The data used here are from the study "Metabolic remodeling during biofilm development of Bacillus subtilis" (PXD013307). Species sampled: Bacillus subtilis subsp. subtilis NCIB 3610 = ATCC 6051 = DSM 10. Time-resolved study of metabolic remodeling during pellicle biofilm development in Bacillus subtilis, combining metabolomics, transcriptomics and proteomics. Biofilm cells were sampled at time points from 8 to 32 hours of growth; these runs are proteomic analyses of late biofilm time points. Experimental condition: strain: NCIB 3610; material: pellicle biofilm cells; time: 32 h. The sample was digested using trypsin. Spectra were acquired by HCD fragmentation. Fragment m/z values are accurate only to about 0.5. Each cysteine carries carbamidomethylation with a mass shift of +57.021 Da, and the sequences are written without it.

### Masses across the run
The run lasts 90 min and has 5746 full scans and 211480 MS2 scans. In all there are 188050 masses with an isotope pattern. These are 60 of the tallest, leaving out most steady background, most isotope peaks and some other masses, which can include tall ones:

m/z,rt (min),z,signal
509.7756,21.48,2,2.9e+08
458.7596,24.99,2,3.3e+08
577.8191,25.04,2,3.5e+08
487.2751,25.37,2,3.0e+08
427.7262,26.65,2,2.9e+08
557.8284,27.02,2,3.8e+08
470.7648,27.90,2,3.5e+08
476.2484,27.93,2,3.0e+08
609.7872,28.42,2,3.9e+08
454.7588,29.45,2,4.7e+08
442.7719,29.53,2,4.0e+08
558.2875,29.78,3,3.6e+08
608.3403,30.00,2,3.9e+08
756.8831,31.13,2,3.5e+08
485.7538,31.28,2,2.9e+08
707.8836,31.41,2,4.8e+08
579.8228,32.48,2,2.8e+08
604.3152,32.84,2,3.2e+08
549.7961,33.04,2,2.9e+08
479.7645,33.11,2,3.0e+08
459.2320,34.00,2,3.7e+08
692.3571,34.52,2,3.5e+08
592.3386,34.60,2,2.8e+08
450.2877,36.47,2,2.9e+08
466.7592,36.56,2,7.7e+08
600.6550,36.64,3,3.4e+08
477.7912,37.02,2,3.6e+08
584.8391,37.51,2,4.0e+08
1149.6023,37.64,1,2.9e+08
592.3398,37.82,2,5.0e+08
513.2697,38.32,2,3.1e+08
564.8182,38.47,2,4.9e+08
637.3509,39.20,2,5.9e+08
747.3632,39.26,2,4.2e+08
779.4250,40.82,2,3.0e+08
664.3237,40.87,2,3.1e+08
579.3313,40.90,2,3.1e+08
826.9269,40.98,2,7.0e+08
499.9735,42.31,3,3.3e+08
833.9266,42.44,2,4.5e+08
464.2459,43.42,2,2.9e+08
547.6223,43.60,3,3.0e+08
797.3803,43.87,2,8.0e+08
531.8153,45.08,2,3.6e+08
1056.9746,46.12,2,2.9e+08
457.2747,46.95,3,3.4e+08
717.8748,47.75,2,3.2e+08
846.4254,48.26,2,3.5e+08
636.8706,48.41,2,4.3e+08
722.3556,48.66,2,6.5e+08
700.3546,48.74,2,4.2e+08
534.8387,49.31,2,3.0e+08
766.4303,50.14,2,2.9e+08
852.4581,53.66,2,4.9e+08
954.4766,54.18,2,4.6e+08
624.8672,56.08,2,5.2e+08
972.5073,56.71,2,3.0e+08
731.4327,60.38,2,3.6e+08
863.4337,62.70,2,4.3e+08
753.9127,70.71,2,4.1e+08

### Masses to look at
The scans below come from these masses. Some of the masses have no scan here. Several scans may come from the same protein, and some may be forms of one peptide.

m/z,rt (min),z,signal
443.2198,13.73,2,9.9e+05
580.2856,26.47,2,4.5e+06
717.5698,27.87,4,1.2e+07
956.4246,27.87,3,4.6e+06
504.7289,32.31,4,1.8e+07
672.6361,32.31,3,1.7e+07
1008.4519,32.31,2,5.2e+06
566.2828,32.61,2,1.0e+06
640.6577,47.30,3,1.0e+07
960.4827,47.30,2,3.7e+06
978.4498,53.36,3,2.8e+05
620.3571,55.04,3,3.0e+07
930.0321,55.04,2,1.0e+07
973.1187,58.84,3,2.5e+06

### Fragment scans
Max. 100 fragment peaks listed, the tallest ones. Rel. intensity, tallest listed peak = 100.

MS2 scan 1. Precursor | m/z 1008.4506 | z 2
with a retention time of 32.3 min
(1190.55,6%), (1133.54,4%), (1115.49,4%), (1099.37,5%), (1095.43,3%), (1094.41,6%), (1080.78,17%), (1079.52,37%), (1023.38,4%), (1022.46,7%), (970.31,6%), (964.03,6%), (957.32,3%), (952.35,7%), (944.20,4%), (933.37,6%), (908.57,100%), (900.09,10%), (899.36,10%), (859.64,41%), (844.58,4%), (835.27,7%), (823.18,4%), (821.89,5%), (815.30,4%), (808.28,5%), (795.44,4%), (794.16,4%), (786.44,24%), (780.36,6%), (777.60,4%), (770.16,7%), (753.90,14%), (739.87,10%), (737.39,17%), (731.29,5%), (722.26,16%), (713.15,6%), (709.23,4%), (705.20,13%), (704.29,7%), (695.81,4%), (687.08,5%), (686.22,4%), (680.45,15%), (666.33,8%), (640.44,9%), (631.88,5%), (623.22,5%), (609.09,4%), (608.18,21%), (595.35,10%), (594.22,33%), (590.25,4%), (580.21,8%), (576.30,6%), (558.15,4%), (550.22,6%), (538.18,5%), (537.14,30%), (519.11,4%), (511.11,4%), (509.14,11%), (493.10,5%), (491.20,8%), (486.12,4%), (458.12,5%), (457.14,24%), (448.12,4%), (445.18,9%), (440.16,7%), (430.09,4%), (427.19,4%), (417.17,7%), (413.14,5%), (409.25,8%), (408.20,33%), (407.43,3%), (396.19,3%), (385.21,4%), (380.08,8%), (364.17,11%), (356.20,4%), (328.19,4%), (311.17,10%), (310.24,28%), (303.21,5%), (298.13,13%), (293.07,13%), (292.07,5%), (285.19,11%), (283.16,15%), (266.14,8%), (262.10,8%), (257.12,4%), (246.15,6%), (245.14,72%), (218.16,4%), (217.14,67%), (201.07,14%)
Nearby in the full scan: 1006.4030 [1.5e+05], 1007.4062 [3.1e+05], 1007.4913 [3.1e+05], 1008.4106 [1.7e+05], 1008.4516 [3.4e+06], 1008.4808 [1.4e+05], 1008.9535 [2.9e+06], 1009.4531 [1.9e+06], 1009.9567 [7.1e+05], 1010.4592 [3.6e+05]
Proposed sequence: AEPFYEAEGYHQHFYK, 99%
From: Peptide methionine sulfoxide reductase MsrA (msrA, P54154)
Fragment assignments:
b2	201.07
y2-17	293.07
b3	298.13
y2	310.24
a4	417.17
b4-18	427.19
y3-17	440.16
b4	445.18
y3	457.14
y3 13C	458.12
y4-18	576.30
a5	580.21
b5-18	590.25
y4	594.22
y4 13C	595.35
b5	608.18
b5 13C	609.09
y10^2	640.44
y5-18	704.29
y11^2 or y5-17	705.20
a6	709.23
y5	722.26
b6	737.39
y12^2	786.44
b7	808.28
y6	859.64
y14^2	908.57
y7	1022.46
y7 13C	1023.38
y8	1079.52
y9-18	1190.55

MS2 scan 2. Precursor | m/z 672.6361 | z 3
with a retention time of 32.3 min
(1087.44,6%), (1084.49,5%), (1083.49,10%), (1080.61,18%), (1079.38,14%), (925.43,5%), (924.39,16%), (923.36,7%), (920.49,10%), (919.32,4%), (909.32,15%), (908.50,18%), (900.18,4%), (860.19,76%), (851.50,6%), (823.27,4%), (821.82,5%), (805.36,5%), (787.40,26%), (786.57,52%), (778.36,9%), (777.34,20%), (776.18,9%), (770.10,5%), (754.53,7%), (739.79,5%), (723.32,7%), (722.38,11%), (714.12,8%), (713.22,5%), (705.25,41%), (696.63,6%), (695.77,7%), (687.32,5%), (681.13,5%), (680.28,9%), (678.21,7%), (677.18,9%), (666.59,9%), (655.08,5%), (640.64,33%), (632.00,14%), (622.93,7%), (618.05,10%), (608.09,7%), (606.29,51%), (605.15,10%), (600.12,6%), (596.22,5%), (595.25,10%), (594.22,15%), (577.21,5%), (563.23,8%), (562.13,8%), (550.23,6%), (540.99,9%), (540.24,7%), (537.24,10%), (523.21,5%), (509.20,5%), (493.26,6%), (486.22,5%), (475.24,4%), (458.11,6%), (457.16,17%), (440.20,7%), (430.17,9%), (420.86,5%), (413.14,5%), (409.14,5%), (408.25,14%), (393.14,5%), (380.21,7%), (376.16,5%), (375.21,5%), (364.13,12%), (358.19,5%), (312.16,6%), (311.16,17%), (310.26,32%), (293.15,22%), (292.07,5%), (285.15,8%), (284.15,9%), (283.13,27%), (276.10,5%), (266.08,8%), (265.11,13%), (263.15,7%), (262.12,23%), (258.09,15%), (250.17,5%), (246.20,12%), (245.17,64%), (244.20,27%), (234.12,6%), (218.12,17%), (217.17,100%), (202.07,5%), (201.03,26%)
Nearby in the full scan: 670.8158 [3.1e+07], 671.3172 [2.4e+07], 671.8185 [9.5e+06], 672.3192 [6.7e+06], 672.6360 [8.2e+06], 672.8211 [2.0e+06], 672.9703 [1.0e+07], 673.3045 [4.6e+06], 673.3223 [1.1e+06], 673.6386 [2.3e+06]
Same neutral mass as scan 1, at another charge and at about the same time. Shared peaks include that scan's y2, y3, y4, y5, y8, y10^2, y12^2 and y14^2.
Proposed sequence: AEPFYEAEGYHQHFYK, 99%
From: Peptide methionine sulfoxide reductase MsrA (msrA, P54154)
Fragment assignments:
b2	201.03
y2-17	293.15
y2	310.26
y6^2	430.17
y3	457.16
y3 13C	458.11
y8^2	540.24
y4	594.22
y9^2	605.15
y14^3	606.29
b5	608.09
y10^2	640.64
prec-18^3	666.59
y11^2	705.25
y5	722.38
y5 13C	723.32
y12^2	786.57
y13^2	860.19
y14^2	908.50
y8	1079.38

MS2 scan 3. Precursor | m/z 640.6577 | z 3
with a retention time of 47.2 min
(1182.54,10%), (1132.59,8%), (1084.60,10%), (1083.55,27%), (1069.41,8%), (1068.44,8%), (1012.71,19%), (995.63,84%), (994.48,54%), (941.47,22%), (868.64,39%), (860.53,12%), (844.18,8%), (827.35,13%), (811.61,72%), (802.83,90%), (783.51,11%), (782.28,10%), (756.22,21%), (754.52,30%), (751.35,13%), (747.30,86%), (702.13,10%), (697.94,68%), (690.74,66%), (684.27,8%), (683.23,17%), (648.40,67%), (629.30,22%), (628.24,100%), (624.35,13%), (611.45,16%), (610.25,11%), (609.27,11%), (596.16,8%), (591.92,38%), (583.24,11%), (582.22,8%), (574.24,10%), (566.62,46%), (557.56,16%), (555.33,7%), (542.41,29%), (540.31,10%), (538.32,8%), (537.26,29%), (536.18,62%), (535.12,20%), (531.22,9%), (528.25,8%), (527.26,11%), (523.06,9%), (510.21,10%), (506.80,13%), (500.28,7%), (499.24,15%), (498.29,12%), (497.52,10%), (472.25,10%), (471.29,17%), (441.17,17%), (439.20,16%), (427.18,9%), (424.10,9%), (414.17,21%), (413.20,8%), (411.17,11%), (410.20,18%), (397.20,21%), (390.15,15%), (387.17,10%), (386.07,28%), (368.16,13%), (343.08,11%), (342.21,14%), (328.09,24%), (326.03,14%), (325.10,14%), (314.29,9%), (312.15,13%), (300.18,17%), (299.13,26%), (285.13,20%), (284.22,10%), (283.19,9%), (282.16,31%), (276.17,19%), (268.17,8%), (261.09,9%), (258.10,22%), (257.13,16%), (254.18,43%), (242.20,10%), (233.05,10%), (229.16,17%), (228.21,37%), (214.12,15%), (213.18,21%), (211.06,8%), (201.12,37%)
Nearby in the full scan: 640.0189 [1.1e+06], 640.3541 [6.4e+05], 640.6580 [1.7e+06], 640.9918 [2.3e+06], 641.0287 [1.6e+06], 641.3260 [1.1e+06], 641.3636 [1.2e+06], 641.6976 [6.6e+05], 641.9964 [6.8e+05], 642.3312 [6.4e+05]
Proposed sequence: EAVQITFHPDVFPYEK, 99%
From: Peptide methionine sulfoxide reductase MsrA (msrA, P54154)
Fragment assignments:
b2	201.12
y2-18	258.10
y2	276.17
b3-18	282.16
b4-18	410.20
y3	439.20
y4	536.18
y4 13C	537.26
y9^2	566.62
b6-18	624.35
y5	683.23
y5 13C	684.27
y11^2	690.74
y12^2	747.30
y6	782.28
y14^2	860.53
y8	994.48

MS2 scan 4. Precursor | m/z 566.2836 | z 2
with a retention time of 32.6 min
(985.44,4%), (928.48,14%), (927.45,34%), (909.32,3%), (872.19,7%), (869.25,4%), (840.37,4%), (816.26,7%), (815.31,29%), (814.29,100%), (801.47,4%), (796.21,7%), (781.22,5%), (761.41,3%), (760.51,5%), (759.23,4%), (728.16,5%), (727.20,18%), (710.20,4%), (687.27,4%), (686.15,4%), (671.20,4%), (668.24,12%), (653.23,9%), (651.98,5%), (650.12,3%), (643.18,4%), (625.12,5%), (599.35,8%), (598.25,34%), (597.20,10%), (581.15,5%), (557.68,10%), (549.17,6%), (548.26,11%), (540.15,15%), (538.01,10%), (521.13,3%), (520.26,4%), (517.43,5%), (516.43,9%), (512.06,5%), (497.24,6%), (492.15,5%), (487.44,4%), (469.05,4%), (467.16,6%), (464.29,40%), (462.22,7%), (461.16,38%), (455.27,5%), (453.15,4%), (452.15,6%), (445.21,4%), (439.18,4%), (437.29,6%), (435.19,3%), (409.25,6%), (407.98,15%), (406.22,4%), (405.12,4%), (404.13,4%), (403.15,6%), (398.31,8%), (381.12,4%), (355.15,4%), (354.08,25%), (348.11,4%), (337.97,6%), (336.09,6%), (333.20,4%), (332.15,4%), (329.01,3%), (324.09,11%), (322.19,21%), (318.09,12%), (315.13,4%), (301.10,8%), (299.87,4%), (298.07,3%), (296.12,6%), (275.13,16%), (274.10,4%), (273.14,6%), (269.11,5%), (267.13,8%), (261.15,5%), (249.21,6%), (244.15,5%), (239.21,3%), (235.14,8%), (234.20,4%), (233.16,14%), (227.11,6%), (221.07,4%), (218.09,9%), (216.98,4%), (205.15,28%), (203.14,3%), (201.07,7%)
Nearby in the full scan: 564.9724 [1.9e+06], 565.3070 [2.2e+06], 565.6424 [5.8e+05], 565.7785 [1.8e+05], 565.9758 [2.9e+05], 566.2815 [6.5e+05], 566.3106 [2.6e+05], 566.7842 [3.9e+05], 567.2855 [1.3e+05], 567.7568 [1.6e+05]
Proposed sequence: GFISEHWGAK, 99%
From: Peptide methionine sulfoxide reductase MsrA (msrA, P54154)
Fragment assignments:
y2-17	201.07
b2	205.15
y2	218.09
y3	275.13
b3	318.09
y7^2	407.98
y4	461.16
y4 13C	462.22
y8^2	464.29
y9^2	538.01
y5	598.25
y5 13C	599.35
b6-18	653.23
b6	671.20
y6	727.20
y6 13C	728.16
y7	814.29
y7 13C	815.31
y8	927.45
y8 13C	928.48
b9	985.44

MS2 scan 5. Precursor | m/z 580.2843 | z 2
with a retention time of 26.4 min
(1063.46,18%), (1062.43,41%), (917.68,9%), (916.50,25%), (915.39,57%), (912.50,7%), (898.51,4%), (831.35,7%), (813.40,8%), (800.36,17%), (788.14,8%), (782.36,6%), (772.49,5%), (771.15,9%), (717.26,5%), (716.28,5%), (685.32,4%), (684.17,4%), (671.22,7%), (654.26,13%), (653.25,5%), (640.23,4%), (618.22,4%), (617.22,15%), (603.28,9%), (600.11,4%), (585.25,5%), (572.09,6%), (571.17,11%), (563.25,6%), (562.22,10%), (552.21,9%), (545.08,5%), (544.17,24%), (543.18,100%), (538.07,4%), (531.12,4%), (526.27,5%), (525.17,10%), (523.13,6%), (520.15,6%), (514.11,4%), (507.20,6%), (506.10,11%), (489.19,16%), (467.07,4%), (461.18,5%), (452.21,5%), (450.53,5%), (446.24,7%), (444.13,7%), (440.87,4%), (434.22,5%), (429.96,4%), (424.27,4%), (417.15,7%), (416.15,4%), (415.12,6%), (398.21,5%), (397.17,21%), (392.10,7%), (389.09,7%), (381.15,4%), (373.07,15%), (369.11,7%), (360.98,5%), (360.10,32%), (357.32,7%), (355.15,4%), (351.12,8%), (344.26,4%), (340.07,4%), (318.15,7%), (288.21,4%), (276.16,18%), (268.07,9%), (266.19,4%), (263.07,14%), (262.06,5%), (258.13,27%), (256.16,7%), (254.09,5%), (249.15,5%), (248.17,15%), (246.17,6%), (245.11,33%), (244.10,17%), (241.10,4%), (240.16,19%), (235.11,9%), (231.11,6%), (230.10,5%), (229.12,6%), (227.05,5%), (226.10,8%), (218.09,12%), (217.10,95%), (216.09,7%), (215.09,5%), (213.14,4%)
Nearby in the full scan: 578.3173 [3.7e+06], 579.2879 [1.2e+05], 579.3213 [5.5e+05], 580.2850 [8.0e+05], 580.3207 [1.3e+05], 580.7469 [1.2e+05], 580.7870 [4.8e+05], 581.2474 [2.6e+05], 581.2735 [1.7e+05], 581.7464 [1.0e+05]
Proposed sequence: PFDEQPGIEK, 99%
From: Peptide methionine sulfoxide reductase MsrA (msrA, P54154)
Fragment assignments:
a2	217.10
b2	245.11
y2-18	258.13
y5-18^2	263.07
y2	276.16
b3	360.10
b3 13C	360.98
y4	446.24
a4	461.18
b4	489.19
y5-18	525.17
y5	543.18
y5 13C	544.17
prec-18^2	571.17
b5	617.22
b5 13C	618.22
y6-17	654.26
b7	771.15
y7-18	782.36
y7	800.36
y8	915.39
y8 13C	916.50
y9	1062.43
y9 13C	1063.46

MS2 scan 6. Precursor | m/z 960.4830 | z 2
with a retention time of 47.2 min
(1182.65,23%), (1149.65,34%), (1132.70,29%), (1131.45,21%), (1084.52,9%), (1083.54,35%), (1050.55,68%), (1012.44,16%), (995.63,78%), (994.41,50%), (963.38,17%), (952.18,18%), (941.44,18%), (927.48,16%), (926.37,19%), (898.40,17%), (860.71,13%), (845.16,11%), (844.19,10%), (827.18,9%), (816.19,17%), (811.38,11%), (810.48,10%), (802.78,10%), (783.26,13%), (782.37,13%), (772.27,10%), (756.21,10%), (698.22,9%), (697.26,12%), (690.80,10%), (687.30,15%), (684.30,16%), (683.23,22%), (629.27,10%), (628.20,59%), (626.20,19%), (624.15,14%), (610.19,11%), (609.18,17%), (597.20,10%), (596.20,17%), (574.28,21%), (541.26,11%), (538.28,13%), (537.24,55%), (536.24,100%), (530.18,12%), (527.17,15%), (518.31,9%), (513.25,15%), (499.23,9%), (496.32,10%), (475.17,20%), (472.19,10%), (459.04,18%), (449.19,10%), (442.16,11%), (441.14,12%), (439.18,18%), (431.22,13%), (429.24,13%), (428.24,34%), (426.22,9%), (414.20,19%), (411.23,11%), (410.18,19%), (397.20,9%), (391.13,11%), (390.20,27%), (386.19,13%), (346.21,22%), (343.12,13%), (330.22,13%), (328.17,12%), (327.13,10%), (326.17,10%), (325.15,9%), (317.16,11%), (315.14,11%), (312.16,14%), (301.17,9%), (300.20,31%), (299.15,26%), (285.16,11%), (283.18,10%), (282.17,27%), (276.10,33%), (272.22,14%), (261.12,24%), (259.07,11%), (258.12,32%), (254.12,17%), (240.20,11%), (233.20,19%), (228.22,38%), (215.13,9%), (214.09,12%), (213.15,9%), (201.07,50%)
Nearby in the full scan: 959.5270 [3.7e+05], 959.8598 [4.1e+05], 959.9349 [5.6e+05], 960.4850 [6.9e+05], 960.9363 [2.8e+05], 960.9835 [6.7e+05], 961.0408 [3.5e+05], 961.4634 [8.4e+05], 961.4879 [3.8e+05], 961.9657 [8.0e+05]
The same neutral mass as scan 3, in a different charge state and at about the same time. Shared peaks include that scan's b2, y2, y3, y4, y5, y6 and y8.
Proposed sequence: EAVQITFHPDVFPYEK, 99%
From: Peptide methionine sulfoxide reductase MsrA (msrA, P54154)
Fragment assignments:
b2	201.07
y2-18	258.12
a3	272.22
y2	276.10
b3-18	282.17
b3	300.20
b4-18	410.18
b4	428.24
b4 13C	429.24
y3	439.18
a5	513.25
y4	536.24
b5	541.26
y5	683.23
b7-17	772.27
y6	782.37
b8	926.37
y8	994.41
y9	1131.45

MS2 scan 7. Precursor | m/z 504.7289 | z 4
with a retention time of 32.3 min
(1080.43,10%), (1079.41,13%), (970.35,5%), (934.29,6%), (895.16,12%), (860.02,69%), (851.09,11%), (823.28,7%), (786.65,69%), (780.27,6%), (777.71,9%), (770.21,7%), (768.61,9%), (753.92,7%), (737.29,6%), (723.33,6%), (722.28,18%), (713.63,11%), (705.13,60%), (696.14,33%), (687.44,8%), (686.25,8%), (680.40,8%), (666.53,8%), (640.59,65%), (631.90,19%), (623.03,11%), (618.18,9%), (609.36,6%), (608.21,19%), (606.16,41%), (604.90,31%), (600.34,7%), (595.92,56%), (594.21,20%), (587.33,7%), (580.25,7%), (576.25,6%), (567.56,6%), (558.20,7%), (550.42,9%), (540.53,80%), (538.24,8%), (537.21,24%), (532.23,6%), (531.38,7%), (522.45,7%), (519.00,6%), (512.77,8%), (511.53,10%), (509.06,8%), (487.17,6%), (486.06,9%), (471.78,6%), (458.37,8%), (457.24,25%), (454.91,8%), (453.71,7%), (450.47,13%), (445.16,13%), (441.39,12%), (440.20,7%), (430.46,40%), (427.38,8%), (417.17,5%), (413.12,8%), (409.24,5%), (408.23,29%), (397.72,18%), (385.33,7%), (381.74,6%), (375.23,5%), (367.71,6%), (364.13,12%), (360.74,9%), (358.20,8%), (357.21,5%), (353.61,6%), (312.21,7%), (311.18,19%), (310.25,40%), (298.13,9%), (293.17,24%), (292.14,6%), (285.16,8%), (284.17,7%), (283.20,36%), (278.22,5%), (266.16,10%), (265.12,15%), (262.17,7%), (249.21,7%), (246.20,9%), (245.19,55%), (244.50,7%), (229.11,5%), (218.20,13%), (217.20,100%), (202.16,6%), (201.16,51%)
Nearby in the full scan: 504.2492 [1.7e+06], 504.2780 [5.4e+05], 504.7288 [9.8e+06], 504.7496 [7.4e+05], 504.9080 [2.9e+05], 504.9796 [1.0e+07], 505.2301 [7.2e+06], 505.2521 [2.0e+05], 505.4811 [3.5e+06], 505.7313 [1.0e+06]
The same neutral mass as scan 2, at another charge and at about the same time. Shared peaks include scan 2's y8, y8^2, y9^2, y10^2, y11^2, y12^2, y13^2 and y14^3.
Proposed sequence: AEPFYEAEGYHQHFYK, 99%
From: Peptide methionine sulfoxide reductase MsrA (msrA, P54154)
Fragment assignments:
b2	201.16
y2-18	292.14
y2-17	293.17
b3	298.13
y2	310.25
y8^3	360.74
y6^2	430.46
y3-17	440.20
b4	445.16
y3	457.24
y3 13C	458.37
y8^2	540.53
y4-18	576.25
y4	594.21
y9^2	604.90
y14^3	606.16
b5	608.21
b5 13C	609.36
y10^2	640.59
y11^2	705.13
y5	722.28
y5 13C	723.33
b6	737.29
y12^2	786.65
y13^2	860.02
y8	1079.41
y8 13C	1080.43

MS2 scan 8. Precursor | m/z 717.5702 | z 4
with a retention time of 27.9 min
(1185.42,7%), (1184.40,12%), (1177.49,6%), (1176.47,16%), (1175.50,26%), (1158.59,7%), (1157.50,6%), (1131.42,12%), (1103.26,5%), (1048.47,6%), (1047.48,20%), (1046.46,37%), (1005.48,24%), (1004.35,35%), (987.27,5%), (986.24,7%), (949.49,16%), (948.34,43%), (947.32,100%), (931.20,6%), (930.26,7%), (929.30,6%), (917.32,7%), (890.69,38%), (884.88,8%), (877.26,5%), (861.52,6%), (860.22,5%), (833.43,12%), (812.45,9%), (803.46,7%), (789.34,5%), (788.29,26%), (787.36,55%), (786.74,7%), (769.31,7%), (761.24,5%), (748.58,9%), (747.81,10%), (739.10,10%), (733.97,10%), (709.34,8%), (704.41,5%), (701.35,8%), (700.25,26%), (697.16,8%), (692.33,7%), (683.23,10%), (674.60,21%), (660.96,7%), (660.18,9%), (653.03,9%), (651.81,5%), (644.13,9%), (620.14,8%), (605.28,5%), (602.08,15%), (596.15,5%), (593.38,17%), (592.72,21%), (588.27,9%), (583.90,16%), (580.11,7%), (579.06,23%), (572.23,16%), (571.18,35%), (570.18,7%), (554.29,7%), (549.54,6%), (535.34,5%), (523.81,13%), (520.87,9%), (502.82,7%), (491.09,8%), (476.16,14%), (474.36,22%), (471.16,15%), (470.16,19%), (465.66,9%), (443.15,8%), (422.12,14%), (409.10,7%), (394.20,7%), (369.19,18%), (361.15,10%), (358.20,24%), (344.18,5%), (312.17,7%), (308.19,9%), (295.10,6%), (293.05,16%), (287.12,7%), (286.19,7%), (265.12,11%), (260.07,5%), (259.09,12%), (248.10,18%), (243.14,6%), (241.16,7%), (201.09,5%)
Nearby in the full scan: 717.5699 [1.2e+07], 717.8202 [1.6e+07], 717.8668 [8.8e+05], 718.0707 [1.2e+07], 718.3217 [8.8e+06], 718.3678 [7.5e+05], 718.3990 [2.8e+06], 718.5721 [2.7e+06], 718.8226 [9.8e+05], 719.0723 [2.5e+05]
Proposed sequence: VVSGYTGGHTENPTYEEVCSETTGHR, 99%
From: Peptide methionine sulfoxide reductase MsrA (msrA, P54154)
Fragment assignments:
y2-17	295.10
y2	312.17
y3	369.19
y7^2	394.20
y4	470.16
y8^2	474.36
y9^2 or y13^3	523.81
y5	571.18
y5 13C	572.23
y6-17	683.23
y6	700.25
y6 13C	701.35
y7-18	769.31
y7	787.36
y7 13C	788.29
y14^2	833.43
y15^2 or y24^3	890.69
y8-18	929.30
y8	947.32
y8 13C	948.34
y9	1046.46
y9 13C	1047.48
y20^2	1131.42
y10-18	1157.50
y10	1175.50
y10 13C	1176.47
b12-18	1184.40

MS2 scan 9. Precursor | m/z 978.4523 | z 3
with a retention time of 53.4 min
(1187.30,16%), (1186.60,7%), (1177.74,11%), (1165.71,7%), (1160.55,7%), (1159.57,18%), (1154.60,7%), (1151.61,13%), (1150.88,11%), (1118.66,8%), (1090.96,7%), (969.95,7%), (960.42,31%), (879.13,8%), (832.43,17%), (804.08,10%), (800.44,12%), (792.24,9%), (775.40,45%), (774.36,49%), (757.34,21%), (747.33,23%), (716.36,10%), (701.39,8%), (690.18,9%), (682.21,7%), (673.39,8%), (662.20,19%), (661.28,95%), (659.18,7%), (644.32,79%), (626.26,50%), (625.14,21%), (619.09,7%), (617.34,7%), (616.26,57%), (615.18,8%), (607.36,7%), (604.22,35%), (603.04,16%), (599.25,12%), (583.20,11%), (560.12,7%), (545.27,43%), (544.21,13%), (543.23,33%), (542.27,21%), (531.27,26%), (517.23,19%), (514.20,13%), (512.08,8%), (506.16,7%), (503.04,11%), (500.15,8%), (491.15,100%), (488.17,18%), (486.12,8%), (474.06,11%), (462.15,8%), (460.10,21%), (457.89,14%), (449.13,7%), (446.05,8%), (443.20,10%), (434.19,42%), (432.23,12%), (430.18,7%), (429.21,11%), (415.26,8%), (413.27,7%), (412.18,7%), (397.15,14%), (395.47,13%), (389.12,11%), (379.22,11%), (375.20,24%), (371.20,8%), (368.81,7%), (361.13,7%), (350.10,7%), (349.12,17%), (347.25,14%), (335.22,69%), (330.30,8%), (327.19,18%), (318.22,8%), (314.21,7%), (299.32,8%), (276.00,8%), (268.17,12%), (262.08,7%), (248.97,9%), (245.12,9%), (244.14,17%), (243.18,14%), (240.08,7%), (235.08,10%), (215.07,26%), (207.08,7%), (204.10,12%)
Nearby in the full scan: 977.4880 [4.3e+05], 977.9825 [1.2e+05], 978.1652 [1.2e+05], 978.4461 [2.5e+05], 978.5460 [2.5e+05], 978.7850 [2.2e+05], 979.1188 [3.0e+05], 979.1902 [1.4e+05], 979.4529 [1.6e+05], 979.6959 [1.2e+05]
Against scan 5, this peptide measures about 1773.78 Da heavier. The peaks in common include that scan's y2, y5 and y7.
Proposed sequence: EIATFAGGCFWCM(ox)VKPFDEQPGIEK, 99%
From: Peptide methionine sulfoxide reductase MsrA (msrA, P54154)
Fragment assignments:
a2	215.07
b2	243.18
y2	276.00
b3	314.21
y3-18	371.20
y3	389.12
b4-18	397.15
b4	415.26
y4-17	429.21
y5	543.23
y5 13C	544.21
y11^2	644.32
b7	690.18
b8	747.33
b13^2	774.36
y7	800.44
y19^2	1150.88
y10	1159.57
y10 13C	1160.55
y20^2	1186.60

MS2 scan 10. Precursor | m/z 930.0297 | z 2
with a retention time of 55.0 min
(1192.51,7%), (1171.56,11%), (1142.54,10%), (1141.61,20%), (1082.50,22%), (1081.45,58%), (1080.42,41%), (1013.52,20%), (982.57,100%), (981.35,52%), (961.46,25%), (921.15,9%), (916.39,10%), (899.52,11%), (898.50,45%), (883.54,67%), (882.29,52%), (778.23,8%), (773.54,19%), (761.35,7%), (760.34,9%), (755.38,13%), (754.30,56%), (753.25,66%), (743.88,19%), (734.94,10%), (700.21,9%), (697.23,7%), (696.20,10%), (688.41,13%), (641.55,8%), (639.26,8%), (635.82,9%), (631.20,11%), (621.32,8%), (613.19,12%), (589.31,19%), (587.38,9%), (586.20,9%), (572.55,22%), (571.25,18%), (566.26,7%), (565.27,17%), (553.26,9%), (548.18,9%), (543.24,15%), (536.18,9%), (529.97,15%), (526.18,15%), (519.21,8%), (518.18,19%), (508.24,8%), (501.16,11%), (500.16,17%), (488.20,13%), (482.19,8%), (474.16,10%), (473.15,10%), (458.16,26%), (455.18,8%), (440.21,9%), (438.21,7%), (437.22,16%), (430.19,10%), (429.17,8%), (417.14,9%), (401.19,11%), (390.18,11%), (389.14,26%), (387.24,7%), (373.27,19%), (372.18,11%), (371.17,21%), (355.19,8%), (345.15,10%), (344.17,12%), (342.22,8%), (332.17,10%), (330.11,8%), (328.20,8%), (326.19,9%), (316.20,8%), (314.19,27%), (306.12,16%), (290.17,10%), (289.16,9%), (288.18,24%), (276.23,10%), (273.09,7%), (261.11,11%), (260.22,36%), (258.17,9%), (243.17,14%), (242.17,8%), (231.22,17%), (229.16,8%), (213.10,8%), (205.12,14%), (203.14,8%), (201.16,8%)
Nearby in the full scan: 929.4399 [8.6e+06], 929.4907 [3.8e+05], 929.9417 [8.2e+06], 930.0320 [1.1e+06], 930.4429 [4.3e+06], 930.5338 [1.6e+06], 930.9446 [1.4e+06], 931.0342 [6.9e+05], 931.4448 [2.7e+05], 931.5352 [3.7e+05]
Proposed sequence: LAESGIFKDPIVTDILK, 99%
From: Peptide methionine sulfoxide reductase MsrA (msrA, P54154)
Fragment assignments:
y2-18	242.17
y2-17	243.17
y2	260.22
b3	314.19
y3-18	355.19
y3	373.27
b4	401.19
a5	430.19
b5-18	440.21
b5	458.16
y4	488.20
a6	543.24
b6-18	553.26
b6	571.25
y5	589.31
y6	688.41
y14^2	773.54
y8	898.50
y8 13C	899.52
prec-18^2	921.15
b9	961.46
y9	1013.52
y10	1141.61
y10 13C	1142.54
b11	1171.56

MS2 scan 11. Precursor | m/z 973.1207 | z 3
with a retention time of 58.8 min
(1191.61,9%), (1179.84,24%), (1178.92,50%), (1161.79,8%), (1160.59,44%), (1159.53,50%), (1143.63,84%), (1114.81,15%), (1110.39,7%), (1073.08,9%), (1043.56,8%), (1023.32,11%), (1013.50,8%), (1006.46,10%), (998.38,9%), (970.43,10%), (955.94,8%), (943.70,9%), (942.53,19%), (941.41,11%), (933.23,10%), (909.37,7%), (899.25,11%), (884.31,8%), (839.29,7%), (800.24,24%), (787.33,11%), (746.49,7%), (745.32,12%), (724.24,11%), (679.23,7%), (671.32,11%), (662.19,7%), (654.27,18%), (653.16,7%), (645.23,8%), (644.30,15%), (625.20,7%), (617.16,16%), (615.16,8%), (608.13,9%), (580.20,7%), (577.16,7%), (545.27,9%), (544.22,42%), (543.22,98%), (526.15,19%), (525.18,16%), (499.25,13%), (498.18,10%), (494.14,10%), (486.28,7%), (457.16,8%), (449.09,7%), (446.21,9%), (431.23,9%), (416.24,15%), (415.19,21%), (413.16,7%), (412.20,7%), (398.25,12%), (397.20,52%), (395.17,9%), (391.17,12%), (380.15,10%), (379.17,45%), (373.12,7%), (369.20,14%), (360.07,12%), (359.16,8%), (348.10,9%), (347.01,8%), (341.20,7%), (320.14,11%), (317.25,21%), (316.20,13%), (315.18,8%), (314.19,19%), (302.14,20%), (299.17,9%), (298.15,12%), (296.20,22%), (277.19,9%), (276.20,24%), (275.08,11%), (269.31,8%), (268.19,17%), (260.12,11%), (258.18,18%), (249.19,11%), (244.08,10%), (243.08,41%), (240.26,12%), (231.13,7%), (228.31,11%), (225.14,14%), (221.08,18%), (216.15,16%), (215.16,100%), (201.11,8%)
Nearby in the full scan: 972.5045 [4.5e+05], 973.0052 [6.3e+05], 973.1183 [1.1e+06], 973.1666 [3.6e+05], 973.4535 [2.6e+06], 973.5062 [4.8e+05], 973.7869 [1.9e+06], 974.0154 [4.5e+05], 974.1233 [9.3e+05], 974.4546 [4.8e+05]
Relative to scan 9, the neutral mass is about 15.99 Da lighter. The peaks in common include that scan's b2, b3, b4, y2, y5, y7, y10 and y11^2.
Proposed sequence: EIATFAGGCFWCMVKPFDEQPGIEK, 99%
From: Peptide methionine sulfoxide reductase MsrA (msrA, P54154)
Fragment assignments:
a2	215.16
b2-18	225.14
b2	243.08
y2	276.20
b3	314.19
b4-18	397.20
b4-18 13C	398.25
b4	415.19
y4	446.21
y5	543.22
y5 13C	544.22
y10^2	580.20
y11^2	644.30
y6-17	654.27
y6	671.32
y7	800.24
y14^2	839.29
y16^2	1006.46
y10	1159.53
y10 13C	1160.59
y20^2 or b20-18^2	1178.92

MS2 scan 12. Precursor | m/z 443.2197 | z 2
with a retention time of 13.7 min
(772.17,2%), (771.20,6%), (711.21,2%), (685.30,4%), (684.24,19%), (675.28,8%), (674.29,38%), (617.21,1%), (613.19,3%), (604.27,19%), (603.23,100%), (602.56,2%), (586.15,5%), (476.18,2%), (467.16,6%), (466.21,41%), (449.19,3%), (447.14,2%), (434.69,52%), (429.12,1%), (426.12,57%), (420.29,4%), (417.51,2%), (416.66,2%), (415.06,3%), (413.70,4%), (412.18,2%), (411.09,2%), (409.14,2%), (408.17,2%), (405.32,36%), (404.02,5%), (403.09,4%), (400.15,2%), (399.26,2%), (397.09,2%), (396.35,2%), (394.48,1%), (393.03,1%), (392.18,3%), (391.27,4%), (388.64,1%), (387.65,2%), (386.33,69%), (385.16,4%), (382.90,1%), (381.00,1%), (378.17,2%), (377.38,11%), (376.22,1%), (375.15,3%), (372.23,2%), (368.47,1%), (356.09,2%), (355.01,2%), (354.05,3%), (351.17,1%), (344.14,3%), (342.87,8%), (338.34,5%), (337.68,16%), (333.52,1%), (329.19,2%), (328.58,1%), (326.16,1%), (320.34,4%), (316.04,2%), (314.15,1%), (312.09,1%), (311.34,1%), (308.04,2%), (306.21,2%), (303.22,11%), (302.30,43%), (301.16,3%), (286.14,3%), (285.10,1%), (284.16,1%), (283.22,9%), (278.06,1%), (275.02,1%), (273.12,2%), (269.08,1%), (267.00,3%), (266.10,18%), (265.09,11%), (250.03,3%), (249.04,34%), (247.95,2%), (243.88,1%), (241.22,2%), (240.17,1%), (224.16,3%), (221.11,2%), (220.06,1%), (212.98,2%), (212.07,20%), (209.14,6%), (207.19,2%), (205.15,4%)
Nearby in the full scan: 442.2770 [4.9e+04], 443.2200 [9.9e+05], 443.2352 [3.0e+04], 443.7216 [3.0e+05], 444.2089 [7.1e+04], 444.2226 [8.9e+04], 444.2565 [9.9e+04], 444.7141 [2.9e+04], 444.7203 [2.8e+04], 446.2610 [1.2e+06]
Proposed sequence: NPAHYQR, 99%
From: Peptide methionine sulfoxide reductase MsrA (msrA, P54154)
Fragment assignments:
b2	212.07
b3-18	265.09
b3-17	266.10
b3	283.22
y2-17	286.14
y4^2	302.30
y5^2	337.68
y6^2	386.33
b4-17	403.09
b4	420.29
y3-17	449.19
y3	466.21
y3 13C	467.16
y4	603.23
y4 13C	604.27
y5	674.29
y5 13C	675.28

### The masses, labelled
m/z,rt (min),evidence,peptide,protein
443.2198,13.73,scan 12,NPAHYQR,msrA
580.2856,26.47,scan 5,PFDEQPGIEK,msrA
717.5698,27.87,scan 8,VVSGYTGGHTENPTYEEVCSETTGHR,msrA
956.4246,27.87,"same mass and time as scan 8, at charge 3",VVSGYTGGHTENPTYEEVCSETTGHR,msrA
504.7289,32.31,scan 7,AEPFYEAEGYHQHFYK,msrA
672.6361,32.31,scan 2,AEPFYEAEGYHQHFYK,msrA
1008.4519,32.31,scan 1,AEPFYEAEGYHQHFYK,msrA
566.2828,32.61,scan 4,GFISEHWGAK,msrA
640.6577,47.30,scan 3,EAVQITFHPDVFPYEK,msrA
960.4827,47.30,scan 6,EAVQITFHPDVFPYEK,msrA
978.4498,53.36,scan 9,EIATFAGGCFWCM(ox)VKPFDEQPGIEK,msrA
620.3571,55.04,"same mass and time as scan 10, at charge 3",LAESGIFKDPIVTDILK,msrA
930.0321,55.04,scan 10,LAESGIFKDPIVTDILK,msrA
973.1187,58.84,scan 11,EIATFAGGCFWCMVKPFDEQPGIEK,msrA

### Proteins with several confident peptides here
- Scans 1, 2, 3, 4, 5, 6, 7, 8, 9, 10, 11 and 12: 8 peptides of Peptide methionine sulfoxide reductase MsrA (msrA, P54154). These scans cover residues 6-72, 119-151, 153-159 and 168-177 of its 177 residues.